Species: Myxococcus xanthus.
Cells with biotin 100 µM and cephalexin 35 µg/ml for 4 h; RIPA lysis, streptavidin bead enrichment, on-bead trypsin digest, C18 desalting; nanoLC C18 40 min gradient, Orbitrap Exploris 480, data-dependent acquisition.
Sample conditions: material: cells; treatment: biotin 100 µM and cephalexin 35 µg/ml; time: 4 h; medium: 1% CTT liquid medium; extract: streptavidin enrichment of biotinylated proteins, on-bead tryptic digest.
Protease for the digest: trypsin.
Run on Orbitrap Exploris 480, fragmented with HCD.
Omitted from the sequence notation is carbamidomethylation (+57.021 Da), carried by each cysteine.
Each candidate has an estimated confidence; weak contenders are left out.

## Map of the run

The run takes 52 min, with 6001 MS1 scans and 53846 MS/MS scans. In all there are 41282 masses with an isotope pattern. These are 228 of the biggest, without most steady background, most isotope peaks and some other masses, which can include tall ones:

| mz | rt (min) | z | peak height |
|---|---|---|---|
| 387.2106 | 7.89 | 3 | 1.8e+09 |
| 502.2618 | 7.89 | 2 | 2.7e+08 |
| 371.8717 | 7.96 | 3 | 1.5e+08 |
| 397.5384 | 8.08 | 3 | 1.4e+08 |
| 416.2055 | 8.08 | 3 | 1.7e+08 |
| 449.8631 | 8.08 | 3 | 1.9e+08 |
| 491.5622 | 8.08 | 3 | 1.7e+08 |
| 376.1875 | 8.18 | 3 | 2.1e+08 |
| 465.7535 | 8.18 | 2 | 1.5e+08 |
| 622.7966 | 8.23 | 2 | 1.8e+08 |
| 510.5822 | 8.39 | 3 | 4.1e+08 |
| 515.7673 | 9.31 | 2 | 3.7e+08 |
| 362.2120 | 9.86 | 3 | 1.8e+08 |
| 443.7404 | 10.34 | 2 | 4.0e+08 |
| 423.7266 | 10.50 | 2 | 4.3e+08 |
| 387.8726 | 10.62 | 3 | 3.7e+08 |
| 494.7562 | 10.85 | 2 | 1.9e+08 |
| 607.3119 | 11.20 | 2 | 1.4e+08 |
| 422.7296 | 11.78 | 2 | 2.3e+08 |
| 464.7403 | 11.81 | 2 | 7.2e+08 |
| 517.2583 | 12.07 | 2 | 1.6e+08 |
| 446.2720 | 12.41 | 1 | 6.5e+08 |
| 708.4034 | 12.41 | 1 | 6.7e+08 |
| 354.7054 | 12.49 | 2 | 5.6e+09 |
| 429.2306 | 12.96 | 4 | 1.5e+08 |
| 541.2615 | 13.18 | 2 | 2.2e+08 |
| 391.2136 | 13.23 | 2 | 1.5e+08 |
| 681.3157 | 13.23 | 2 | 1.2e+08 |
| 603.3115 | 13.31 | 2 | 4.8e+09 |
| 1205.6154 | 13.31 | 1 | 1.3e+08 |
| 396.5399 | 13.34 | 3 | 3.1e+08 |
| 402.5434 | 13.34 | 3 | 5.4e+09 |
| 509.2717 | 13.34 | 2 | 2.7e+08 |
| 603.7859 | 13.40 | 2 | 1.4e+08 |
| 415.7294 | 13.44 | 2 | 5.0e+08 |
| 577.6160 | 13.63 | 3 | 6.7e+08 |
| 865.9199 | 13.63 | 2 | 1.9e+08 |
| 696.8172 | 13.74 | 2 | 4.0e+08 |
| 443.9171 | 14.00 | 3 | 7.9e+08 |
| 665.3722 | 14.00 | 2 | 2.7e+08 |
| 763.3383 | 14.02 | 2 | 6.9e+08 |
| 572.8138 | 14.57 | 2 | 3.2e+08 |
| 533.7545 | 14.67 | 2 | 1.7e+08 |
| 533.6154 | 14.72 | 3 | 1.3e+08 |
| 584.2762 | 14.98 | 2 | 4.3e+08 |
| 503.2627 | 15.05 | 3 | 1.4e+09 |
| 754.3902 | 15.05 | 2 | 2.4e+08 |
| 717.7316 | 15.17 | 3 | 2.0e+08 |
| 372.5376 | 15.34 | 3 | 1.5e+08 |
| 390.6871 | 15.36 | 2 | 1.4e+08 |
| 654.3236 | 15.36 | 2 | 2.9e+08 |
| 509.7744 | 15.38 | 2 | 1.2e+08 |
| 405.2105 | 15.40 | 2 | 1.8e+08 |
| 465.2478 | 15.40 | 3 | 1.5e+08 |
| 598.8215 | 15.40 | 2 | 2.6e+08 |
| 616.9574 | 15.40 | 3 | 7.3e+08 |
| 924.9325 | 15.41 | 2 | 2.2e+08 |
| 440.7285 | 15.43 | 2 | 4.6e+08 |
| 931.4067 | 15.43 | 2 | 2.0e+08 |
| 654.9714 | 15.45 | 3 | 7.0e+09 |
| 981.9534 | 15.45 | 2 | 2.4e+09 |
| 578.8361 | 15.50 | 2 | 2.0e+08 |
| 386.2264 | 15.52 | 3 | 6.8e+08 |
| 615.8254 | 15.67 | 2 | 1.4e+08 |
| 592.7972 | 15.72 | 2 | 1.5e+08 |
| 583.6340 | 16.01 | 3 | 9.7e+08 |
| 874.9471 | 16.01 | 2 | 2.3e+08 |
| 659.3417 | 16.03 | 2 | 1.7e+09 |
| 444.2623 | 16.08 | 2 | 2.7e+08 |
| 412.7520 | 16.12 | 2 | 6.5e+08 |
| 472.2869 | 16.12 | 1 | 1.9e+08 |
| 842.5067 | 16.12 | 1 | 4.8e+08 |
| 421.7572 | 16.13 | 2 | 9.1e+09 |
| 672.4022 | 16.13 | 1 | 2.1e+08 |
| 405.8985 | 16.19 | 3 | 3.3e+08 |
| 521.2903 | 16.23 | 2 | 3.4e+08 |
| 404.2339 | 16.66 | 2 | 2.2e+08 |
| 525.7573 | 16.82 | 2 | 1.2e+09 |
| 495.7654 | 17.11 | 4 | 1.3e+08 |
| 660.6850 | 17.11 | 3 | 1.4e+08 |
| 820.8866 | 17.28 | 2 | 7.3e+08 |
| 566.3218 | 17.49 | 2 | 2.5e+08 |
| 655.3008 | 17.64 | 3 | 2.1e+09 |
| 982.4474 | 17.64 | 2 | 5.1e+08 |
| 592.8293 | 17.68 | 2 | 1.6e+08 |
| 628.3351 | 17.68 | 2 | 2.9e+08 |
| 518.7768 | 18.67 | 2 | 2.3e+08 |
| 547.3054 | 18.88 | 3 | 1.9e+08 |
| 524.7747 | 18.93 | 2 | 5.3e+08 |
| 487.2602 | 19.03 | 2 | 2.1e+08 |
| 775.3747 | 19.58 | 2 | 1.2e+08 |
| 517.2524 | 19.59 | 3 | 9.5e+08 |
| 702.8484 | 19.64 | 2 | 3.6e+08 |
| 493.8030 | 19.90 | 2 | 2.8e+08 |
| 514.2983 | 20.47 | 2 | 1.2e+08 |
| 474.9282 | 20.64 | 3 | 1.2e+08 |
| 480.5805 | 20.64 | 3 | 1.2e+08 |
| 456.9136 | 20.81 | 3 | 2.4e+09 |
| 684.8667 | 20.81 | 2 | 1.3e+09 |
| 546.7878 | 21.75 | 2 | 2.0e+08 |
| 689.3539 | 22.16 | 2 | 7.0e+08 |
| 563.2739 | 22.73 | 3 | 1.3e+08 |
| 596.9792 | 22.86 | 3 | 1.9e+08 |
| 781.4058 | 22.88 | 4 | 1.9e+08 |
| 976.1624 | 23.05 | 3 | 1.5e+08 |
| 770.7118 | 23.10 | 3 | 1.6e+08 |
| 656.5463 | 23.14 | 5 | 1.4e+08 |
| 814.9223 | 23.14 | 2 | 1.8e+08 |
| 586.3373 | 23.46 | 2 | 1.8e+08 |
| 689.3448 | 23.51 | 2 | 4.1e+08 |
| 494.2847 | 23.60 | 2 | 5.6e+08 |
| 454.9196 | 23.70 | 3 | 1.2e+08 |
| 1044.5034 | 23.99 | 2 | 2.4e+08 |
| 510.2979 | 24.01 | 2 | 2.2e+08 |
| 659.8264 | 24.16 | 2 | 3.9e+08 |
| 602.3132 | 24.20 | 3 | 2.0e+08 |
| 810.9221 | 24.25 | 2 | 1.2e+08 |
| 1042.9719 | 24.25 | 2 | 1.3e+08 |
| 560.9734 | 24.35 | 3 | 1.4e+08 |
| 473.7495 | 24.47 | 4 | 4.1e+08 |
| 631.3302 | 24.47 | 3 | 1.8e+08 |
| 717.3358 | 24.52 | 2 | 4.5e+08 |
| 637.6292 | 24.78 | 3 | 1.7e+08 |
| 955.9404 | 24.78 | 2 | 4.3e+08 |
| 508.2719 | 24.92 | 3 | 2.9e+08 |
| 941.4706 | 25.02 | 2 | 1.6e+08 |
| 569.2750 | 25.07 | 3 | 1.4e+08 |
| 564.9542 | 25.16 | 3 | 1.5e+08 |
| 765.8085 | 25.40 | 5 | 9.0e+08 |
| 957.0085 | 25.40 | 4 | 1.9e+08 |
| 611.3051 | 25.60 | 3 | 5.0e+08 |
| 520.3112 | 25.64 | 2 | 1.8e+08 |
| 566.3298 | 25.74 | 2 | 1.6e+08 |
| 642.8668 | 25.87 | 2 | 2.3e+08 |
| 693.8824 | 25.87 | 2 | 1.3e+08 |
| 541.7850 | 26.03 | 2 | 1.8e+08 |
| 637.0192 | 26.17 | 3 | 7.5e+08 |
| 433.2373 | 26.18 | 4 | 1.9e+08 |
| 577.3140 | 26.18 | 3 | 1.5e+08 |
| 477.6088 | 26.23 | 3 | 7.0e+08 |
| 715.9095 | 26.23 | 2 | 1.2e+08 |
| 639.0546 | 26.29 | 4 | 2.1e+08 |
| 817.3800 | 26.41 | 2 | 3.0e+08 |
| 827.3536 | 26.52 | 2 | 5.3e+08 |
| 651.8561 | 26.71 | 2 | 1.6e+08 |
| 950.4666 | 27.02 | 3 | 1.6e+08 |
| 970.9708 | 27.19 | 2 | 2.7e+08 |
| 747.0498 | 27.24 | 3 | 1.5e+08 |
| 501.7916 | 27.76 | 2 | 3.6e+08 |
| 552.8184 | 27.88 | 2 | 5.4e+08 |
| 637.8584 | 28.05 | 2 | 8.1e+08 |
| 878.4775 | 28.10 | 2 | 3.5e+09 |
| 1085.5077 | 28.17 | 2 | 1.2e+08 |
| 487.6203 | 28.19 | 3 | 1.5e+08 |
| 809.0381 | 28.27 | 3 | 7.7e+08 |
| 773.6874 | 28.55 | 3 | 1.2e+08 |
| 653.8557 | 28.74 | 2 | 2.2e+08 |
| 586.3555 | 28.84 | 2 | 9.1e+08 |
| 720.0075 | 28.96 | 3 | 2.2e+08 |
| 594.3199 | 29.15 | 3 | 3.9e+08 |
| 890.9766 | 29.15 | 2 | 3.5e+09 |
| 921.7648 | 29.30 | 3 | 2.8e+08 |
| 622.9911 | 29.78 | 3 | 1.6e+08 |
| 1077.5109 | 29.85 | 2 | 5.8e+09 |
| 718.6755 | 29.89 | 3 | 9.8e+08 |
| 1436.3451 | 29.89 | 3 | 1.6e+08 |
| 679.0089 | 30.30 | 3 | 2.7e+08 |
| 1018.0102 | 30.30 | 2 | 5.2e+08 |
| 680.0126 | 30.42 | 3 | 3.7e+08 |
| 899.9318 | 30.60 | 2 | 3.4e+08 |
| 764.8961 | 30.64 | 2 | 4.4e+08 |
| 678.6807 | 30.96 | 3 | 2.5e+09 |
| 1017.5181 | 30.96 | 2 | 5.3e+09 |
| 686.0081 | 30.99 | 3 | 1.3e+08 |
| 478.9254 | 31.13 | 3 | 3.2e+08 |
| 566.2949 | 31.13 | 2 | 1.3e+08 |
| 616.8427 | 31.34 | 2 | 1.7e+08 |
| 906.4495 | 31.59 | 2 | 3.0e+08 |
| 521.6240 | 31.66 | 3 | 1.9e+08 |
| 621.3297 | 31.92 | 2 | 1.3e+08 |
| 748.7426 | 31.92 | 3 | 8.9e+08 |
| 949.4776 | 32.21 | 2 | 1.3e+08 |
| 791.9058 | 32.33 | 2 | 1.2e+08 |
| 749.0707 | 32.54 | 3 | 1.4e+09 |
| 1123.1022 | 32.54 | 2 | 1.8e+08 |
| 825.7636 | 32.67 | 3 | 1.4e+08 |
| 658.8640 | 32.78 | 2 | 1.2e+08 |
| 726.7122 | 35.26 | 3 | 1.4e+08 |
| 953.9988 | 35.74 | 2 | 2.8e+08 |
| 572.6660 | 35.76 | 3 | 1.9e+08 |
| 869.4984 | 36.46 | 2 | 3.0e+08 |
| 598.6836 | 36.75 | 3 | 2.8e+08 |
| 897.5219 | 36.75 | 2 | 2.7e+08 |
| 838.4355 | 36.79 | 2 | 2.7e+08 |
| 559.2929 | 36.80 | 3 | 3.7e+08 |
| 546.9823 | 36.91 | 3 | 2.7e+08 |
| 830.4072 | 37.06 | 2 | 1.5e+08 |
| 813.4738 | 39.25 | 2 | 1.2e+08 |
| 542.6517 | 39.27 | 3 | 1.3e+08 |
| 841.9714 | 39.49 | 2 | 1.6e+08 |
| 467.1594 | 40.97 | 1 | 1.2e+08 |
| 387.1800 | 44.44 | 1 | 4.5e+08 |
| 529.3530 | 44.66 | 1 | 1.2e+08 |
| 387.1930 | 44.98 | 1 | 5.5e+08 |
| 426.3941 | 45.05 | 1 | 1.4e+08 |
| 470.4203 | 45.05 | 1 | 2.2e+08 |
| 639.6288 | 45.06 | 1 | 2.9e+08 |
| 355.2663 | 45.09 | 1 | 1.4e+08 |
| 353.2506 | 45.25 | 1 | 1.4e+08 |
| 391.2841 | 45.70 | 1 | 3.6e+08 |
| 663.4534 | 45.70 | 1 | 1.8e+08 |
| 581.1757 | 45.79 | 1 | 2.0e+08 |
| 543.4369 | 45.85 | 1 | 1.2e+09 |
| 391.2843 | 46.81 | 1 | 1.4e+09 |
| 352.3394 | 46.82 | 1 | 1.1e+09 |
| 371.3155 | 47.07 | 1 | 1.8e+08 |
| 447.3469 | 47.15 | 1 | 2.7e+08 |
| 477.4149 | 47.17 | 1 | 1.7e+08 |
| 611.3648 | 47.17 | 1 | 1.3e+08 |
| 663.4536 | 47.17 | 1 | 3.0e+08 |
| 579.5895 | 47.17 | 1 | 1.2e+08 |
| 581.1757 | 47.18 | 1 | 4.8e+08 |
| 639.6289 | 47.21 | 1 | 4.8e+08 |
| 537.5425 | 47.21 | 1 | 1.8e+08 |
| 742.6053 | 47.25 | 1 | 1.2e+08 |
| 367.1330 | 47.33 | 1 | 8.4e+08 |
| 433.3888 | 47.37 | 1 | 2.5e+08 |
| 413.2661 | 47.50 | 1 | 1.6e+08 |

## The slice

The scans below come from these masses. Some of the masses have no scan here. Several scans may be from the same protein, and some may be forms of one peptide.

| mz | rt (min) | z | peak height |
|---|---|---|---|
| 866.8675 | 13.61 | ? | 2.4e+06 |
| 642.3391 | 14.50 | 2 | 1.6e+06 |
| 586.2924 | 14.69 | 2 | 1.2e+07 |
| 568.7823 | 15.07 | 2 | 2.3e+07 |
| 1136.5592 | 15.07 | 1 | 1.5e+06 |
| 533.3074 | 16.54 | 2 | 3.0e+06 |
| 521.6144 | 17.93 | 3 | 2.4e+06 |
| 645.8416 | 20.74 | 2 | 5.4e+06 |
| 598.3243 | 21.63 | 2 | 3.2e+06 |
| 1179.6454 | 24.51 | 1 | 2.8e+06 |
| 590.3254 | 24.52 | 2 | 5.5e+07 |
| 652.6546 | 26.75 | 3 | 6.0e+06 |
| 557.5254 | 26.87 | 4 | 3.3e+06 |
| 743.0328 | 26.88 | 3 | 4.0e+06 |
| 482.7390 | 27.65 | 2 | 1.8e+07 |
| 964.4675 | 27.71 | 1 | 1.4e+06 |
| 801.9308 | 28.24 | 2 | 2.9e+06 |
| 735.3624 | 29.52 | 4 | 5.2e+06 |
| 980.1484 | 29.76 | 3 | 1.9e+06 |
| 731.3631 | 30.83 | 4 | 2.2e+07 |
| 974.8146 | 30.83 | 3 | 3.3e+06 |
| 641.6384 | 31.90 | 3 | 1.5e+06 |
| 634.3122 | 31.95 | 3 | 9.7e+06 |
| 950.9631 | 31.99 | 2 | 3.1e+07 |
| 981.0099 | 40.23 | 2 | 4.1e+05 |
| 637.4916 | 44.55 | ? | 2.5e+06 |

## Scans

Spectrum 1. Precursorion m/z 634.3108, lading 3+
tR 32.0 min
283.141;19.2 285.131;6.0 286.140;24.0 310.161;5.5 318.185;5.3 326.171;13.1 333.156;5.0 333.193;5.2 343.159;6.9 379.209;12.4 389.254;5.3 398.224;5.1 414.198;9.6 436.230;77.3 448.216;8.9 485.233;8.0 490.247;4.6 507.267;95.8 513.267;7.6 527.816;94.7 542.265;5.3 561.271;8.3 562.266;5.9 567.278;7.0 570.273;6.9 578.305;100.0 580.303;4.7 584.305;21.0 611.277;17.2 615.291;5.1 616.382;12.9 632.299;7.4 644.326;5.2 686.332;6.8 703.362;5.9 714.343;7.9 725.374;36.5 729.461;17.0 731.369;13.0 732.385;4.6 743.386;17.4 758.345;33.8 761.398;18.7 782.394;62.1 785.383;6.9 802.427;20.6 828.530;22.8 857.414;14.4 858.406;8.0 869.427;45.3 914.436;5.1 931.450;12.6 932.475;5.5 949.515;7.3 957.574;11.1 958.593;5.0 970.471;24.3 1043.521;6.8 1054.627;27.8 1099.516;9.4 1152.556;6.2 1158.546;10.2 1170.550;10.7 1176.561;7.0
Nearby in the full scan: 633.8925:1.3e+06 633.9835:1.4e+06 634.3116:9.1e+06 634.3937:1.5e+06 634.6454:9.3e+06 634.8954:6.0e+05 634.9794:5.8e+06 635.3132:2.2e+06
Assigned peaks:
ion	m/z
y3	379.209
y4	436.230
y5	507.267
y6	578.305
y7	725.374
y8	782.394
y9	869.427
y10	970.471
y11	1099.516
y12	1170.550
b3	286.140
b5	513.267
b6	584.305
b7	731.369
b9	931.450
b12	1176.561
b6-NH3	567.278
b7-NH3	714.343
b8-NH3	785.383
b12-H2O	1158.546
NAF internal	333.156
DLN internal	343.159
ADLN internal	414.198
Best match: VADLNAFAETSGFAAGFGR, probability 0.99
Likely co-fragmented peptide: LVPEVLNITLR, 2+, precursor 633.89. Ions: y3 389.254, y5 616.382, y6 729.461, y7 828.530, y8 957.574, y9 1054.627

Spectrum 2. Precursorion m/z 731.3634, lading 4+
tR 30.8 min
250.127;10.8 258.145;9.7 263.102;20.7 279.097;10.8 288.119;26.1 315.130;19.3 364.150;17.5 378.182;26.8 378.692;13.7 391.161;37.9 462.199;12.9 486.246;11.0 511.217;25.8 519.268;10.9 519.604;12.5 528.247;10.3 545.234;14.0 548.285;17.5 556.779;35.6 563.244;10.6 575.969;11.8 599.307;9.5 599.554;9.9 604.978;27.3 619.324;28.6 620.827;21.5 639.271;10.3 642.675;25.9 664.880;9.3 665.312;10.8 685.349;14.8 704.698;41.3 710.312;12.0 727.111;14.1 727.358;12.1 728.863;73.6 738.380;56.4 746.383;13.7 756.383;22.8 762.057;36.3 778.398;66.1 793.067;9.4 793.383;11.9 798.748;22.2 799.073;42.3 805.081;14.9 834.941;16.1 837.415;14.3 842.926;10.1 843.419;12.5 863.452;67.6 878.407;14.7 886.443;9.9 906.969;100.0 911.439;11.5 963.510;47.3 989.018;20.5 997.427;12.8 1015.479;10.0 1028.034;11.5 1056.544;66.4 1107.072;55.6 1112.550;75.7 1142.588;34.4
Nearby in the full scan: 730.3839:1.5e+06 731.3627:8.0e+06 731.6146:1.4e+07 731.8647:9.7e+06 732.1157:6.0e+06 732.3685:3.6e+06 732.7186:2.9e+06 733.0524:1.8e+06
Assigned peaks:
ion	m/z
y4	548.285
y5	619.324
y6	756.383
y6^2+	378.692
y10	1112.550
y10^2+	556.779
y11^2+	620.827
y12^2+	685.349
y13^2+	728.863
y13^3+	486.246
y14^2+	778.398
y14^3+	519.268
y15^2+	834.941
y16^2+	863.452
y16^3+	575.969
y17^2+	906.969
y17^3+	604.978
y18^2+	963.510
y18^3+	642.675
y19^2+	1028.034
y20^2+	1056.544
y20^3+	704.698
y21^2+	1107.072
y21^3+	738.380
y22^2+	1142.588
y22^3+	762.057
b4	511.217
b5	639.271
b6	710.312
b9	997.427
b3-H2O	378.182
parent-NH3^4+	727.111
EK internal	258.145
FD internal	263.102
TGE internal	288.119
DQA internal	315.130
TFD internal	364.150
FDQ internal	391.161
FDQA internal	462.199
y14^3+ iso1	519.604
parent-NH3^4+ iso1	727.358
Best match: FTFDQATGELSGLVSEKPTSAHAMIER, probability 0.99

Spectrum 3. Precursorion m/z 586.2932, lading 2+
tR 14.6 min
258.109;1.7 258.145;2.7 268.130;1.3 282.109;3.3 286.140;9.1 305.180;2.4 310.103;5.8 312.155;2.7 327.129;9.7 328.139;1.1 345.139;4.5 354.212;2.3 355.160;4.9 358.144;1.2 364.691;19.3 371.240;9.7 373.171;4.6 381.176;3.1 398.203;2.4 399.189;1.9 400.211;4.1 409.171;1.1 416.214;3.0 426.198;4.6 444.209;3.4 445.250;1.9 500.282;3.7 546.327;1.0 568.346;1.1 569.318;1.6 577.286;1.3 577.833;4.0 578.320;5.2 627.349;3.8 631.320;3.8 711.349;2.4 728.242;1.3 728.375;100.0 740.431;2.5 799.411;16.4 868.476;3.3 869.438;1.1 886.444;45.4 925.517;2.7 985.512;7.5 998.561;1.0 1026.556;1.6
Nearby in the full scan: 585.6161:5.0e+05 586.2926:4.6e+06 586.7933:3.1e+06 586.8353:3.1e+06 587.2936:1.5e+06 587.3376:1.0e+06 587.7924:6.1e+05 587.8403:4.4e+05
Assigned peaks:
ion	m/z
y3	371.240
y4	500.282
y5	631.320
y6	728.375
y6^2+	364.691
y7	799.411
y7^2+	400.211
y8	886.444
y9	985.512
b3	286.140
b4	373.171
b5	444.209
y3-NH3	354.212
y6-NH3	711.349
b3-H2O	268.130
b4-H2O	355.160
b5-H2O	426.198
a3	258.145
a5	416.214
parent-H2O^2+	577.286
PME internal	358.144
Best match: GEVSAPMEPVR, probability 0.99
Likely co-fragmented peptide: RVEIEIQGTK, 2+, precursor 586.84. Ions: y3 305.180, y5 546.327, b5 627.349, b6 740.431, b9 1026.556

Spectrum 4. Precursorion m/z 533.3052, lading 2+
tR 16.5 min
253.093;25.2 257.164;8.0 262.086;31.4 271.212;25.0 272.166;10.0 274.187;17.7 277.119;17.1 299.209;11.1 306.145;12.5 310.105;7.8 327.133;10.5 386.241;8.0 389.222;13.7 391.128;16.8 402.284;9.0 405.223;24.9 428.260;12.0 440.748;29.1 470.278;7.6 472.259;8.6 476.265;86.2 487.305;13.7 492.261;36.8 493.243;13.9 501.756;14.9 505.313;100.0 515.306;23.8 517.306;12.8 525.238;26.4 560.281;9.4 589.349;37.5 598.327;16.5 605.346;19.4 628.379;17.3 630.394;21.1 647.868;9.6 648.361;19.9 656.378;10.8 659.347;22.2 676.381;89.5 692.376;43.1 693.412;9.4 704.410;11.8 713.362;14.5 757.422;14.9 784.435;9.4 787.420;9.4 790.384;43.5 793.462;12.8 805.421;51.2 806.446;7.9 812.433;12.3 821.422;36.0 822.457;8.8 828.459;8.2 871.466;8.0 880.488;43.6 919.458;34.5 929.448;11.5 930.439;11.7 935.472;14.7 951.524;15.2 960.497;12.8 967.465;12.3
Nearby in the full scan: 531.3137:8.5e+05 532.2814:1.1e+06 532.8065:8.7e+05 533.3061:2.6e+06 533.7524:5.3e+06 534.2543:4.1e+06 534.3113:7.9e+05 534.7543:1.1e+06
Assigned peaks:
ion	m/z
y2	274.187
y3	402.284
y4	517.306
y5	630.394
y6	793.462
y7	880.488
y7^2+	440.748
y8	951.524
y8^2+	476.265
b3	272.166
y2-NH3	257.164
Best match: LASYLDKVR at M+1, probability 0.90
Likely co-fragmented peptide: M[Oxidation]NESIAMVR, 2+, precursor 533.75. Ions: b2 262.086, b3 391.128, y5 589.349, y6 676.381, y7 805.421

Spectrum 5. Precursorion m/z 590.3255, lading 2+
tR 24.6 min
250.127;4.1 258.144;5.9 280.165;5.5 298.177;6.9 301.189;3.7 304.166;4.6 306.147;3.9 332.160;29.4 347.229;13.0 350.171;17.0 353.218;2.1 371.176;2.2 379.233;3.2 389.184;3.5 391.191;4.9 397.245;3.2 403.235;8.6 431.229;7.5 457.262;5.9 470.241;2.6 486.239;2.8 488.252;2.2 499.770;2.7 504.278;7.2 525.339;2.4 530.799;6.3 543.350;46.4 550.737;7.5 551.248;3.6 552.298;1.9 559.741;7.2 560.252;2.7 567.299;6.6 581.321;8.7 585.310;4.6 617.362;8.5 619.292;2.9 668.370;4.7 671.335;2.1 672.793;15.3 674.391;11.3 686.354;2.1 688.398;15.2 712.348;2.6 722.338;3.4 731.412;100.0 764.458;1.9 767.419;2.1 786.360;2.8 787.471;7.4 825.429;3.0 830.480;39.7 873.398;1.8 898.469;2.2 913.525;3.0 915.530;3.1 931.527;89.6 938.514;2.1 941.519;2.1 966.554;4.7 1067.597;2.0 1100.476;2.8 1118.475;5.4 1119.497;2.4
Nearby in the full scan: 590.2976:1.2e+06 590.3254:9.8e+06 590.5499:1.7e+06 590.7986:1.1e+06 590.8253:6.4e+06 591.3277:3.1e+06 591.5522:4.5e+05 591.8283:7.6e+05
Assigned peaks:
ion	m/z
y3	347.229
y5	543.350
y6	674.391
y7	731.412
y8	830.480
y9	931.527
b3	350.171
y5-H2O	525.339
y9-H2O	913.525
y9-H2O^2+	457.262
y10-H2O^2+	530.799
b3-H2O	332.160
b4-H2O	431.229
b5-H2O	488.252
b6-H2O	619.292
parent-H2O^2+	581.321
TVG internal	258.144
PVT-H2O internal	280.165
PVT internal	298.177
TVGM internal	389.184
PVTV internal	397.245
Best match: TFTVGMPVTVK, probability 0.99
Likely co-fragmented peptide: FRTHESDTGSPEVQVALLSER, 4+, precursor 590.30. Ions: y3 391.191, y4 504.278, y5 617.362, y6 688.398, y7 787.471, y8 915.530

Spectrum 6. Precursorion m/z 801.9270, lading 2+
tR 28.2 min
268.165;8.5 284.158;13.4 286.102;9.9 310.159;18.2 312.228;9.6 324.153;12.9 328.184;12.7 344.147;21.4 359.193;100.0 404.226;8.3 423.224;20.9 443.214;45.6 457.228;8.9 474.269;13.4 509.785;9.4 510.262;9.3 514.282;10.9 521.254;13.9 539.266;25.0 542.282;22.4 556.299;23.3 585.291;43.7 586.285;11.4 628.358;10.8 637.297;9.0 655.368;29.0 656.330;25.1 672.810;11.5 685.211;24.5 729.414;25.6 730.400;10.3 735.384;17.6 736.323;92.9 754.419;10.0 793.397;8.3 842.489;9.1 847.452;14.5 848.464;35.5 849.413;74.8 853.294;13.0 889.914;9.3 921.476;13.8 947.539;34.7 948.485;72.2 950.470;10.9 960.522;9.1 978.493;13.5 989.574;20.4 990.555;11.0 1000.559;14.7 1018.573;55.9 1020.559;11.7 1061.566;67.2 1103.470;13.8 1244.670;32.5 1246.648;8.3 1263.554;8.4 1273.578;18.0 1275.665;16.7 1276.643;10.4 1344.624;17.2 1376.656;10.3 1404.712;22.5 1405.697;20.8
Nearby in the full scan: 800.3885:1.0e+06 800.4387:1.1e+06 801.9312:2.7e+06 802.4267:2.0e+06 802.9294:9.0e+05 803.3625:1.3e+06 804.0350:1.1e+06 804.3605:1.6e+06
Assigned peaks:
ion	m/z
y6	736.323
y7	849.413
y8	948.485
y9	1061.566
y11	1275.665
y12	1404.712
b3	328.184
b4	443.214
b5	542.282
b6	655.368
parent-NH3^2+	793.397
VLV internal	312.228
VED internal	344.147
EDVL internal	457.228
Best match: VVEDVLVLPYGEDR, probability 0.90

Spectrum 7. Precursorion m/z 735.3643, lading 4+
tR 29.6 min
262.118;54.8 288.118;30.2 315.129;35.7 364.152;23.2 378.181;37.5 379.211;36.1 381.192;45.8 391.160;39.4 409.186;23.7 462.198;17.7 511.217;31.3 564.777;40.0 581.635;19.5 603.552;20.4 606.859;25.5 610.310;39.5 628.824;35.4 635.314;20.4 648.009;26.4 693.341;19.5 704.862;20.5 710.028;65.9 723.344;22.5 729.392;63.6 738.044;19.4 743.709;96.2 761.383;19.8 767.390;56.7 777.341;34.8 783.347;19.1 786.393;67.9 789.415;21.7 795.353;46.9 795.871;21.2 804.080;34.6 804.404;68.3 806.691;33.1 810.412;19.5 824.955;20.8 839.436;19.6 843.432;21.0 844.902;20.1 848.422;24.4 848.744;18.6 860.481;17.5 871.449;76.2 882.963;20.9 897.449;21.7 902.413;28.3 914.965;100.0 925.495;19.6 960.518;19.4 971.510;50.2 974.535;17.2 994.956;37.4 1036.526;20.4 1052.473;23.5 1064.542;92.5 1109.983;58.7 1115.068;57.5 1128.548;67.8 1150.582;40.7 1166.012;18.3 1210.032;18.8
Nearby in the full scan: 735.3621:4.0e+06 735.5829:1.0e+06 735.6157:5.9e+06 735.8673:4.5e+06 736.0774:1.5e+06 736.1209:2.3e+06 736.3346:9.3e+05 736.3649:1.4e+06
Relative to scan 2, the neutral mass is about 16.00 Da heavier. Recurring here: scan 2's b4. Shifted by that mass, divided by the ion's charge: scan 2's y5 to 635.314, y10 to 1128.548, y10^2+ to 564.777, y11^2+ to 628.824, y12^2+ to 693.341.
Assigned peaks:
ion	m/z
y5	635.314
y10	1128.548
y10^2+	564.777
y11^2+	628.824
y12^2+	693.341
y14^2+	786.393
y16^2+	871.449
y17^2+	914.965
y17^3+	610.310
y18^2+	971.510
y18^3+	648.009
y20^2+	1064.542
y20^3+	710.028
y21^2+	1115.068
y21^3+	743.709
y22^2+	1150.582
y22^3+	767.390
y24^3+	848.422
y25^3+	897.449
b4	511.217
y17-CH4SO^2+	882.963
b3-H2O	378.181
TGE internal	288.118
DQA internal	315.129
TFD internal	364.152
FDQ internal	391.160
FDQA internal	462.198
Best match: FTFDQATGELSGLVSEKPTSAHAM[Oxidation]IER, probability 0.99
Likely co-fragmented peptide: GFGFIAQDDGGADVFCHHTAIQTDGFR, 4+, precursor 735.58. Ions: b3 262.118, y3 379.211, b4 409.186, y6 723.344

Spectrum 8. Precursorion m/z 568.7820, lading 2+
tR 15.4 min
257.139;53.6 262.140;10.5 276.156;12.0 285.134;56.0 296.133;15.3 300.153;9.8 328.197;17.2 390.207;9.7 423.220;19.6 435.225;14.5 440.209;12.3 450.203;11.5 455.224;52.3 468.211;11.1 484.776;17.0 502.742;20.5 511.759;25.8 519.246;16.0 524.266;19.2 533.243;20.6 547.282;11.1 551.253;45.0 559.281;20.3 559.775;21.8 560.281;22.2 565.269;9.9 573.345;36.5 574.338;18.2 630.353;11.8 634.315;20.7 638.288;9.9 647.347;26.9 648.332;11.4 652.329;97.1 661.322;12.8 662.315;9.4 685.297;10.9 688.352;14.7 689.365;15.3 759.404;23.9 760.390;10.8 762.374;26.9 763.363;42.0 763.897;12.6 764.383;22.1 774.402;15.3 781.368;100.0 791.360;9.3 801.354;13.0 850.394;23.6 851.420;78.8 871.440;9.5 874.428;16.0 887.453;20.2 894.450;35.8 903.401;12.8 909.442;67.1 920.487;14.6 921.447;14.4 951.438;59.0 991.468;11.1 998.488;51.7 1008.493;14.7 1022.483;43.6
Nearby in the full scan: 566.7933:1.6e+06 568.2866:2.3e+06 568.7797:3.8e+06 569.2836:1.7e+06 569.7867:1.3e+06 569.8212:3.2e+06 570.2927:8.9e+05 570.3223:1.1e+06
Assigned peaks:
ion	m/z
y2	276.156
y3	423.220
y4	524.266
y6	652.329
y7	781.368
y8	894.450
y9	1008.493
y6-H2O	634.315
y7-H2O	763.363
y9-NH3	991.468
b5-NH3	468.211
parent-H2O^2+	559.775
LEG internal	300.153
parent-H2O^2+ iso1	560.281
Best match: GANLEGATFEK, probability 0.99

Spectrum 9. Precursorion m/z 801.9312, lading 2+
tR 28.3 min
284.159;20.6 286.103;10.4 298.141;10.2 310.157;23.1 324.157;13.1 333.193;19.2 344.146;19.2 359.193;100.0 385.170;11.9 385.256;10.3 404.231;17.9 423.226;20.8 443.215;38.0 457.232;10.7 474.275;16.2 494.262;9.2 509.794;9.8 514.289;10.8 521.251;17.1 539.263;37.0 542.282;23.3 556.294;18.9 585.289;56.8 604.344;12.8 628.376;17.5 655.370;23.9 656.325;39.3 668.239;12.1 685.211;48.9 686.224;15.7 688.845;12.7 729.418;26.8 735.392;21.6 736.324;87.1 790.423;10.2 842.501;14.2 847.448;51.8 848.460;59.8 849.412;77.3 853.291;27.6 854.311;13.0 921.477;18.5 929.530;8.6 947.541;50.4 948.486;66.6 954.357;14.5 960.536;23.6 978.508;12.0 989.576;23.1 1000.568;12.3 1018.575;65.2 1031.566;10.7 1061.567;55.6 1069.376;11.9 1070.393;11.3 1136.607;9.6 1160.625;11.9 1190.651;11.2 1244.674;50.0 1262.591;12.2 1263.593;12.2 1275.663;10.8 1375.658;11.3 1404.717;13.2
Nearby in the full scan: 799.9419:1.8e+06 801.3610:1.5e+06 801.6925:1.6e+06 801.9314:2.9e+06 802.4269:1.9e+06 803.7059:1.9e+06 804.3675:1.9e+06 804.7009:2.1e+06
Same precursor as scan 6 and at about the same time. Recurring here: that scan's b5, b6, y6, y7, y8, y9, y11 and y12.
Assigned peaks:
ion	m/z
y6	736.324
y7	849.412
y8	948.486
y9	1061.567
y10	1160.625
y11	1275.663
y12	1404.717
b4	443.215
b5	542.282
b6	655.370
a5	514.289
VED internal	344.146
EDVL internal	457.232
Best match: VVEDVLVLPYGEDR, probability 0.90

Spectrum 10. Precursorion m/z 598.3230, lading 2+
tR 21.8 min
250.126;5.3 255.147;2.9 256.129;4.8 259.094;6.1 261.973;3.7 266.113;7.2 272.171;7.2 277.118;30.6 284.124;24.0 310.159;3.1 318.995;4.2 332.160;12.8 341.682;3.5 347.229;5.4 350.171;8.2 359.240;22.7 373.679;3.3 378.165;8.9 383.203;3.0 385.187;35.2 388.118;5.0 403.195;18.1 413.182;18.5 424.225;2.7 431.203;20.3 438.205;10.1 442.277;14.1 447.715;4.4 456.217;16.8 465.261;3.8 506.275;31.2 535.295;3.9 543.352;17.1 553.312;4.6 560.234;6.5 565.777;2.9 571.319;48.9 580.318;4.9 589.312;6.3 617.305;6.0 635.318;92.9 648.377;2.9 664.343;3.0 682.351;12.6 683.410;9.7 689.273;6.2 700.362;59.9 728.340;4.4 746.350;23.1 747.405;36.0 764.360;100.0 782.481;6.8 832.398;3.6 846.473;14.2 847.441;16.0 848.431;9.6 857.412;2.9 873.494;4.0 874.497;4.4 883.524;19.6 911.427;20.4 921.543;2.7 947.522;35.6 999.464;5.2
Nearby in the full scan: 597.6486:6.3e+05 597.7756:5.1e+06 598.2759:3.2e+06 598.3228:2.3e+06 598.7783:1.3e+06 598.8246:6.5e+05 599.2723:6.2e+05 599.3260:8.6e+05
Against scan 5, the neutral mass is about 15.99 Da heavier. The peaks in common include scan 5's b3, y3 and y5. Shifted by that mass: that scan's y7 to 747.405, y8 to 846.473, y9 to 947.522.
Assigned peaks:
ion	m/z
y3	347.229
y5	543.352
y7	747.405
y8	846.473
y9	947.522
b3	350.171
y7-CH4SO	683.410
y8-CH4SO	782.481
y9-CH4SO	883.524
y9-H2O^2+	465.261
b3-H2O	332.160
parent-H2O^2+	589.312
Best match: TFTVGM[Oxidation]PVTVK, probability 0.90

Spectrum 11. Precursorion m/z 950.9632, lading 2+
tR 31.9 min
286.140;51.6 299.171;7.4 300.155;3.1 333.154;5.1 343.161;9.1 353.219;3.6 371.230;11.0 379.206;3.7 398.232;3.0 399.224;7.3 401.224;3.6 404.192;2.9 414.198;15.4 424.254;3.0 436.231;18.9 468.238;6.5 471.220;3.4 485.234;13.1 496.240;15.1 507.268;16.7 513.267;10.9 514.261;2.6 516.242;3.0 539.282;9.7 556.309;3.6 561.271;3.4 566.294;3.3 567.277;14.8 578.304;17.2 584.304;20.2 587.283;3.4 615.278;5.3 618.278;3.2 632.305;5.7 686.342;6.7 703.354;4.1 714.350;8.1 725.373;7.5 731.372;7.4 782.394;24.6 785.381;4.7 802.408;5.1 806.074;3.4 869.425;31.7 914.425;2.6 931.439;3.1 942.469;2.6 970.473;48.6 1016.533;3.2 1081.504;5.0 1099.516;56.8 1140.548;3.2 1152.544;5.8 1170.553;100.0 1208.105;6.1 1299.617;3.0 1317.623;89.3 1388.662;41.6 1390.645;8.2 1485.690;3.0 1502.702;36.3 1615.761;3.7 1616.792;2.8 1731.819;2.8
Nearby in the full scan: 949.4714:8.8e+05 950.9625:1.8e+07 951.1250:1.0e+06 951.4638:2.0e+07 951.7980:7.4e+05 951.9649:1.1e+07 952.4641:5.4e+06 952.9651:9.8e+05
Same neutral mass as scan 1, in a different charge state and at about the same time. Shared peaks include scan 1's y5, y6, y7, y8, y9, y10, y11 and y12.
Assigned peaks:
ion	m/z
y3	379.206
y4	436.231
y5	507.268
y6	578.304
y7	725.373
y8	782.394
y9	869.425
y10	970.473
y11	1099.516
y12	1170.553
y13	1317.623
y14	1388.662
y15	1502.702
b3	286.140
b4	399.224
b5	513.267
b6	584.304
b7	731.372
b8	802.408
y11-H2O	1081.504
y12-H2O	1152.544
y13-H2O	1299.617
b5-NH3	496.240
b6-H2O	566.294
b6-NH3	567.277
b7-NH3	714.350
b8-NH3	785.381
b9-NH3	914.425
a4	371.230
a6	556.309
LNA internal	299.171
ADL internal	300.155
NAF internal	333.154
DLN internal	343.161
NAFA internal	404.192
ADLN internal	414.198
Best match: VADLNAFAETSGFAAGFGR, probability 0.99

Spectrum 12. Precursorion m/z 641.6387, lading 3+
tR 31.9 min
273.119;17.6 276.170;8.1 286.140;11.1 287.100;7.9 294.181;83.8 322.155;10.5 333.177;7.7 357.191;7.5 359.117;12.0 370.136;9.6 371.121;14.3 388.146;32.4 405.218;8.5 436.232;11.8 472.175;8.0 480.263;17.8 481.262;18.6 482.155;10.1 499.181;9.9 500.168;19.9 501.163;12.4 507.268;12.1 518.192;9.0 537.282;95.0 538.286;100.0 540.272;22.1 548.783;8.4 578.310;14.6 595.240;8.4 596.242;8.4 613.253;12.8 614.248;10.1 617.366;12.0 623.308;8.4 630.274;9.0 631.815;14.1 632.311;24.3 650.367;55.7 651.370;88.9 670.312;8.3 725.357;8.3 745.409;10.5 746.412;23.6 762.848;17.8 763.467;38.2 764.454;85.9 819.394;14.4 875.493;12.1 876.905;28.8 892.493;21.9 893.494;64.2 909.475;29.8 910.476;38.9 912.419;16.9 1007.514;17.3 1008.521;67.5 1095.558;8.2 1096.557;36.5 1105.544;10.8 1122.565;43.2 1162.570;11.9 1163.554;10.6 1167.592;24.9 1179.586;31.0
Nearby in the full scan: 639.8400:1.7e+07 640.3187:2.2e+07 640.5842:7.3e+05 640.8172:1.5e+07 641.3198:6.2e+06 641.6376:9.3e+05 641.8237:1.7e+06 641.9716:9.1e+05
Assigned peaks:
ion	m/z
y4	436.232
y5	507.268
y6	578.310
y13^2+	670.312
y15^2+	762.848
y16^2+	819.394
y17^2+	876.905
y18^2+	912.419
b3	286.140
Best match: VADLNAFAETSGFAAGFGR + a sodium ion in place of a proton (+21.982 Da) (site open), probability 0.40 or another sequence or form, probability 0.60

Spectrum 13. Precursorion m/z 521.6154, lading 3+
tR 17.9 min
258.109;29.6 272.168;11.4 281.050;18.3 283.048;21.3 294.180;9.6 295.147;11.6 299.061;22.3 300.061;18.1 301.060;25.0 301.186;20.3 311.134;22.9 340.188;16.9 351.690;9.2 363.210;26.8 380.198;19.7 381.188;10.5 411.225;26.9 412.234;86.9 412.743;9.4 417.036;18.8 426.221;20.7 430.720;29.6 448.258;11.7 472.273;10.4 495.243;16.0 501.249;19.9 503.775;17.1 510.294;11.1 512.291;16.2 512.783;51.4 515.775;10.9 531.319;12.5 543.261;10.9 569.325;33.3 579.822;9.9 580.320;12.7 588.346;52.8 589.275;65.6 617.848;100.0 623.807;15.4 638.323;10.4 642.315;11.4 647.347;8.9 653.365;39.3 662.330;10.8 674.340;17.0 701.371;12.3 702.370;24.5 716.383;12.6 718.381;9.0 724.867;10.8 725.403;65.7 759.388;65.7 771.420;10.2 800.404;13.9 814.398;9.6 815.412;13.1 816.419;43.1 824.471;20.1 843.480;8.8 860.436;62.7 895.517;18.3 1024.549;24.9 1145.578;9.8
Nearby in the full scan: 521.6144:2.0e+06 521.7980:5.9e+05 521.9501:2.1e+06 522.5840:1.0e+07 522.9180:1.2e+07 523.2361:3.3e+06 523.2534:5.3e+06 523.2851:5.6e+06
Assigned peaks:
ion	m/z
y5	531.319
y6	588.346
y7	725.403
y7^2+	363.210
y8	824.471
y8^2+	412.743
y9	895.517
y9^2+	448.258
y10	1024.549
y10^2+	512.783
y11^2+	569.325
y12^2+	617.848
y12^3+	412.234
y13^2+	653.365
b2	258.109
b13^2+	638.323
y10-H2O^2+	503.775
b3-H2O	311.134
PIE internal	340.188
APIE internal	411.225
PIEAV internal	510.294
PIEAVH internal	647.347
Best match: EQAPIEAVHGGSVLR, probability 0.99
Likely co-fragmented peptide: M[Oxidation]ATTDGLTGLYNHR, 3+, precursor 522.58. Ions: y3 426.221, y5 702.370, y6 759.388, y7 860.436

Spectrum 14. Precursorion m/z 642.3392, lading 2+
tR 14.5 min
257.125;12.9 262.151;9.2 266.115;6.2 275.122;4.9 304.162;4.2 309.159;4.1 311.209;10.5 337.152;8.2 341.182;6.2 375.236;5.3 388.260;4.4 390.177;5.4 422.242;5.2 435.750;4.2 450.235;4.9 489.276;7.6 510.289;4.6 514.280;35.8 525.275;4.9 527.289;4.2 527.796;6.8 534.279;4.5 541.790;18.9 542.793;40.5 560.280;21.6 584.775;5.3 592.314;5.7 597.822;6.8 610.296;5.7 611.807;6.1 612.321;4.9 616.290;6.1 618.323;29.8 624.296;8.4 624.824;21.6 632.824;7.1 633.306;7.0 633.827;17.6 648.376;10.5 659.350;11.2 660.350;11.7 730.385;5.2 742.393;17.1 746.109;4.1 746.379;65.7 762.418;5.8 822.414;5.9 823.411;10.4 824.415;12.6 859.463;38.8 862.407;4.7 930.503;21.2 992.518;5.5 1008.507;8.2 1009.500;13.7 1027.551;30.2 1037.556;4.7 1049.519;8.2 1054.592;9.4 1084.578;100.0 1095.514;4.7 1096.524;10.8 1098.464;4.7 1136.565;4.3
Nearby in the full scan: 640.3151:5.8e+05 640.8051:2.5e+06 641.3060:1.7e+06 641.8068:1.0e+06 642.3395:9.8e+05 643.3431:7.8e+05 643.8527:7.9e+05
Assigned peaks:
ion	m/z
y2	262.151
y3	375.236
y4	489.276
y5	618.323
y6	746.379
y7	859.463
y8	930.503
y9	1027.551
y9^2+	514.280
y10	1084.578
y10^2+	542.793
b3	257.125
y10-NH3^2+	534.279
y11-H2O^2+	597.822
b4-NH3	337.152
parent-NH3^2+	633.827
Best match: AQGPALQENLSR, probability 0.99

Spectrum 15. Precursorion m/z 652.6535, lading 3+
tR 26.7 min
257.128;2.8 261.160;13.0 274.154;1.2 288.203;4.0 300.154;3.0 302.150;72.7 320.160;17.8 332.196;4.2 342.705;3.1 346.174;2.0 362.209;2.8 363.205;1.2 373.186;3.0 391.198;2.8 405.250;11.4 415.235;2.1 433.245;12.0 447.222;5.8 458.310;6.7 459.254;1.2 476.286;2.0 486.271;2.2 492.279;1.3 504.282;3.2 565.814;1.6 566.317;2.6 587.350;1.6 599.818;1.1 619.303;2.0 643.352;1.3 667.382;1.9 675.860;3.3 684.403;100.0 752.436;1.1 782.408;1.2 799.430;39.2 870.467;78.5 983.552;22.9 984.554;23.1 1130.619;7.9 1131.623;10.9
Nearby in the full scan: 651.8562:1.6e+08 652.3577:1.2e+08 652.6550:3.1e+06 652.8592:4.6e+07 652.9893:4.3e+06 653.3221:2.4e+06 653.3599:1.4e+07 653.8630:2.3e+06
Assigned peaks:
ion	m/z
y3	332.196
y7	752.436
y13^2+	675.860
Best match: FVDEDPGMEALAVHINAK, probability 0.45 or another sequence or form, probability 0.55

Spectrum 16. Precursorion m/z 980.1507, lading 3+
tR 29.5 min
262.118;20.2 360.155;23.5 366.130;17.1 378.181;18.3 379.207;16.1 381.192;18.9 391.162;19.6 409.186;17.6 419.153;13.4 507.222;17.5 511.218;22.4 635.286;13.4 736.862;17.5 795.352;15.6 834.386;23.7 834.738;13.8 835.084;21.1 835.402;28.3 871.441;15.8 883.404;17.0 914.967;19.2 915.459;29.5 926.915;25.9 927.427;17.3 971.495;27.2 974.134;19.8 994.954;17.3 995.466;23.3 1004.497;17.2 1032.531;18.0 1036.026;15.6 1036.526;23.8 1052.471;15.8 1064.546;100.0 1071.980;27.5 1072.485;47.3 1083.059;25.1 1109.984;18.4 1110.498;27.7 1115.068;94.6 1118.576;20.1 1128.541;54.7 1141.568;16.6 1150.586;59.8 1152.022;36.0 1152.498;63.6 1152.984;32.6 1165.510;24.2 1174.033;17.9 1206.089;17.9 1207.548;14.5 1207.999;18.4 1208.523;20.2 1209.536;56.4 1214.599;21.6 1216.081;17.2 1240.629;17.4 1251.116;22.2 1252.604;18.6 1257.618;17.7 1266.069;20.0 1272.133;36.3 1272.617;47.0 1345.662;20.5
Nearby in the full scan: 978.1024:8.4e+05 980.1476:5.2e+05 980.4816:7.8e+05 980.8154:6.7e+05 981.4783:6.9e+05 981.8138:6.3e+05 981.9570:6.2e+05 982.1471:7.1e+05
Same neutral mass as scan 7, in a different charge state and at about the same time. Recurring here: that scan's b4, y10, y16^2+, y17^2+, y18^2+, y20^2+, y21^2+ and y22^2+.
Assigned peaks:
ion	m/z
y10	1128.541
y13^2+	736.862
y16^2+	871.441
y17^2+	914.967
y18^2+	971.495
y19^2+	1036.026
y20^2+	1064.546
y21^2+	1115.068
y22^2+	1150.586
y23^2+	1214.599
y24^2+	1272.133
y25^2+	1345.662
b4	511.218
b10	1110.498
y21-CH4SO^2+	1083.059
y22-CH4SO^2+	1118.576
y22-H2O^2+	1141.568
y23-NH3^2+	1206.089
b3-H2O	378.181
b24-H2O^2+	1252.604
parent-H2O^3+	974.134
FDQ internal	391.162
y19^2+ iso1	1036.526
Best match: FTFDQATGELSGLVSEKPTSAHAM[Oxidation]IER, probability 0.90

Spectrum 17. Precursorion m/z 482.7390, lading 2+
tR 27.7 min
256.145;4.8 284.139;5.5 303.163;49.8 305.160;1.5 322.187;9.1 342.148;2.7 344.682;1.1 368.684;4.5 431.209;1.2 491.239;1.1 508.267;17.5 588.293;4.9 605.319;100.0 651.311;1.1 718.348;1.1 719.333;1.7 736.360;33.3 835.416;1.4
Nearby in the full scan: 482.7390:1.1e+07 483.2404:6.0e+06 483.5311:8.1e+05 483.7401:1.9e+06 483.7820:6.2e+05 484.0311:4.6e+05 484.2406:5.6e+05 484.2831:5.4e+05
Assigned peaks:
ion	m/z
y2	322.187
y3	508.267
y4	605.319
y4^2+	303.163
y5	736.360
y5^2+	368.684
y2-NH3	305.160
y3-NH3	491.239
y4-NH3	588.293
y5-NH3	719.333
b3-H2O	342.148
PW-CO internal	256.145
PW internal	284.139
PWF internal	431.209
Best match: EVMPWFR, probability 0.99

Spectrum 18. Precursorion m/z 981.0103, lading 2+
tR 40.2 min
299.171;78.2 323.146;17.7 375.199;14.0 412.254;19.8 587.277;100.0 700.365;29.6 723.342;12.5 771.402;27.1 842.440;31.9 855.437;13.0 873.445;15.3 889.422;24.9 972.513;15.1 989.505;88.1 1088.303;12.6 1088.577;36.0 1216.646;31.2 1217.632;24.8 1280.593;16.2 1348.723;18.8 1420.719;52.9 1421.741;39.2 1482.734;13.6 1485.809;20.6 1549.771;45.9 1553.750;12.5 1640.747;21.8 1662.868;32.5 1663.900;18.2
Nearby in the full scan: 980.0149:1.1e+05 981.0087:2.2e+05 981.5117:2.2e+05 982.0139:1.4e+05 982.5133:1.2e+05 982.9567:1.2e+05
Assigned peaks:
ion	m/z
y3	375.199
y5	587.277
y6	700.365
y7	771.402
y8	842.440
y9	989.505
y10	1088.577
y11	1216.646
y13	1420.719
y14	1549.771
y15	1662.868
b3	299.171
b4	412.254
b8	873.445
b9	972.513
b8-H2O	855.437
Best match: NALLEGFQVFAALPDEAR, probability 0.99

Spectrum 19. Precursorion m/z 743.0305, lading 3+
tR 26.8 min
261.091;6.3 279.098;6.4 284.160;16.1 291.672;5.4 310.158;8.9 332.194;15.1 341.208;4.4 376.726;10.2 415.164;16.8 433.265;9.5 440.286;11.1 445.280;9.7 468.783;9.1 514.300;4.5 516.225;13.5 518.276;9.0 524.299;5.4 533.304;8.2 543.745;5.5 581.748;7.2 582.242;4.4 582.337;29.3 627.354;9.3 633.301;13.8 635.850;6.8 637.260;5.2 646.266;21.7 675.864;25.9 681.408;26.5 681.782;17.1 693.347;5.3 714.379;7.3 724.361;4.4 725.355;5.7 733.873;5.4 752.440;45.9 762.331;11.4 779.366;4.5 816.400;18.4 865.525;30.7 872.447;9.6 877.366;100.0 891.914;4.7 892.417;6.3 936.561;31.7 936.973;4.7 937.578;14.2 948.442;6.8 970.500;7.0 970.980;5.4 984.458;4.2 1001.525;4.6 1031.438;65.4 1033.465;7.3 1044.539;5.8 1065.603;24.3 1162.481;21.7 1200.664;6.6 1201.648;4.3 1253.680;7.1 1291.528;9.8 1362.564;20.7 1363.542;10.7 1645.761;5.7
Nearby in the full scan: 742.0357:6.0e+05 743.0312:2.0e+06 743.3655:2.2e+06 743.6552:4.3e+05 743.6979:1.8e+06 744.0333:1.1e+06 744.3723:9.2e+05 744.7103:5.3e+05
Assigned peaks:
ion	m/z
y3	332.194
y4	445.280
y5	582.337
y5^2+	291.672
y6	681.408
y6^2+	341.208
y7	752.440
y7^2+	376.726
y8	865.525
y8^2+	433.265
y9	936.561
y9^2+	468.783
y10	1065.603
y10^2+	533.304
y12	1253.680
y13^2+	675.864
b4	518.276
b5	633.301
b6	762.331
b7	877.366
b9	1031.438
b9^2+	516.225
b10	1162.481
b10^2+	581.748
b11	1291.528
b11^2+	646.266
b12	1362.564
b12^2+	681.782
b15	1645.761
b16^2+	891.914
b17^2+	948.442
y10-H2O^2+	524.299
y14-H2O^2+	724.361
b11-H2O^2+	637.260
ME internal	261.091
PGME internal	415.164
b16^2+ iso1	892.417
Best match: RDFVDEDPGMEALAVHINAK, probability 0.99

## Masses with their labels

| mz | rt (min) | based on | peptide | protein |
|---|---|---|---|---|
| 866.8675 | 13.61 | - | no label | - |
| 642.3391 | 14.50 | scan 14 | AQGPALQENLSR | Non-ribosomal peptide synthetase (Q1D448) |
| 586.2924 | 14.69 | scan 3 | GEVSAPMEPVR | exoribonuclease II (Q1DGB6) |
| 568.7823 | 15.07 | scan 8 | GANLEGATFEK | Pentapeptide repeat protein (Q1CZX3) |
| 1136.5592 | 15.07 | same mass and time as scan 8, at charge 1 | GANLEGATFEK | Pentapeptide repeat protein (Q1CZX3) |
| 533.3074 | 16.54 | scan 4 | LASYLDKVR at M+1 | KRT10 of Homo sapiens (or a close relative), a contaminant |
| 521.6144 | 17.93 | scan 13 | EQAPIEAVHGGSVLR | Non-ribosomal peptide synthetase (Q1D448) |
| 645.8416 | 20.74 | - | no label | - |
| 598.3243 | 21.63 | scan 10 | TFTVGM[Oxidation]PVTVK | exoribonuclease II (Q1DGB6) |
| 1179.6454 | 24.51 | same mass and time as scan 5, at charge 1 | TFTVGMPVTVK | exoribonuclease II (Q1DGB6) |
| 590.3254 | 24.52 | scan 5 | TFTVGMPVTVK | exoribonuclease II (Q1DGB6) |
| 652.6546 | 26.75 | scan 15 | FVDEDPGMEALAVHINAK (only a guess) | exoribonuclease II (Q1DGB6), if the peptide is right |
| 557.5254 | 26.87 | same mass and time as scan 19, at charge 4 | RDFVDEDPGMEALAVHINAK | exoribonuclease II (Q1DGB6) |
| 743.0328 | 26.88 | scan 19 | RDFVDEDPGMEALAVHINAK | exoribonuclease II (Q1DGB6) |
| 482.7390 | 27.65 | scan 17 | EVMPWFR | exoribonuclease II (Q1DGB6) |
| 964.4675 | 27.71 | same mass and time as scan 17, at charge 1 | EVMPWFR | exoribonuclease II (Q1DGB6) |
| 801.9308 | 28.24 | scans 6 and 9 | VVEDVLVLPYGEDR | Non-ribosomal peptide synthetase (Q1D448) |
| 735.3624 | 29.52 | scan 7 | FTFDQATGELSGLVSEKPTSAHAM[Oxidation]IER | exoribonuclease II (Q1DGB6) |
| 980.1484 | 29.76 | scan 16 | FTFDQATGELSGLVSEKPTSAHAM[Oxidation]IER | exoribonuclease II (Q1DGB6) |
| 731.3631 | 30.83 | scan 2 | FTFDQATGELSGLVSEKPTSAHAMIER | exoribonuclease II (Q1DGB6) |
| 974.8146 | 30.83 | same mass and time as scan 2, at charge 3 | FTFDQATGELSGLVSEKPTSAHAMIER | exoribonuclease II (Q1DGB6) |
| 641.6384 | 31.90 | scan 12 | VADLNAFAETSGFAAGFGR and a sodium ion in place of a proton (+21.982 Da), position not fixed by the fragments (only a guess) | exoribonuclease II (Q1DGB6), if the peptide is right |
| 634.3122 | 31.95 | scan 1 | VADLNAFAETSGFAAGFGR | exoribonuclease II (Q1DGB6) |
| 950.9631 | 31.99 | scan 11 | VADLNAFAETSGFAAGFGR | exoribonuclease II (Q1DGB6) |
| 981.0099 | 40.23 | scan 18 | NALLEGFQVFAALPDEAR | Pentapeptide repeat protein (Q1CZX3) |
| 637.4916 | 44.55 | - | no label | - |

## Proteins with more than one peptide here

- Scans 1, 2, 3, 5, 7, 10, 11, 16, 17 and 19: 6 peptides of exoribonuclease II (MXAN_0024, Q1DGB6). These scans cover residues 310-327, 352-378, 411-429, 507-526 and 604-614 of its 631 residues. Scans 12 and 15 may belong here too.
- Scans 6, 9, 13 and 14: 3 peptides of Non-ribosomal peptide synthetase (MXAN_4402, Q1D448). These scans cover residues 1393-1406, 1548-1559 and 1575-1589 of its 2742 residues.
- Scans 8 and 18: 2 peptides of Pentapeptide repeat protein (MXAN_5913, Q1CZX3). These scans cover residues 102-112 and 384-401 of its 502 residues.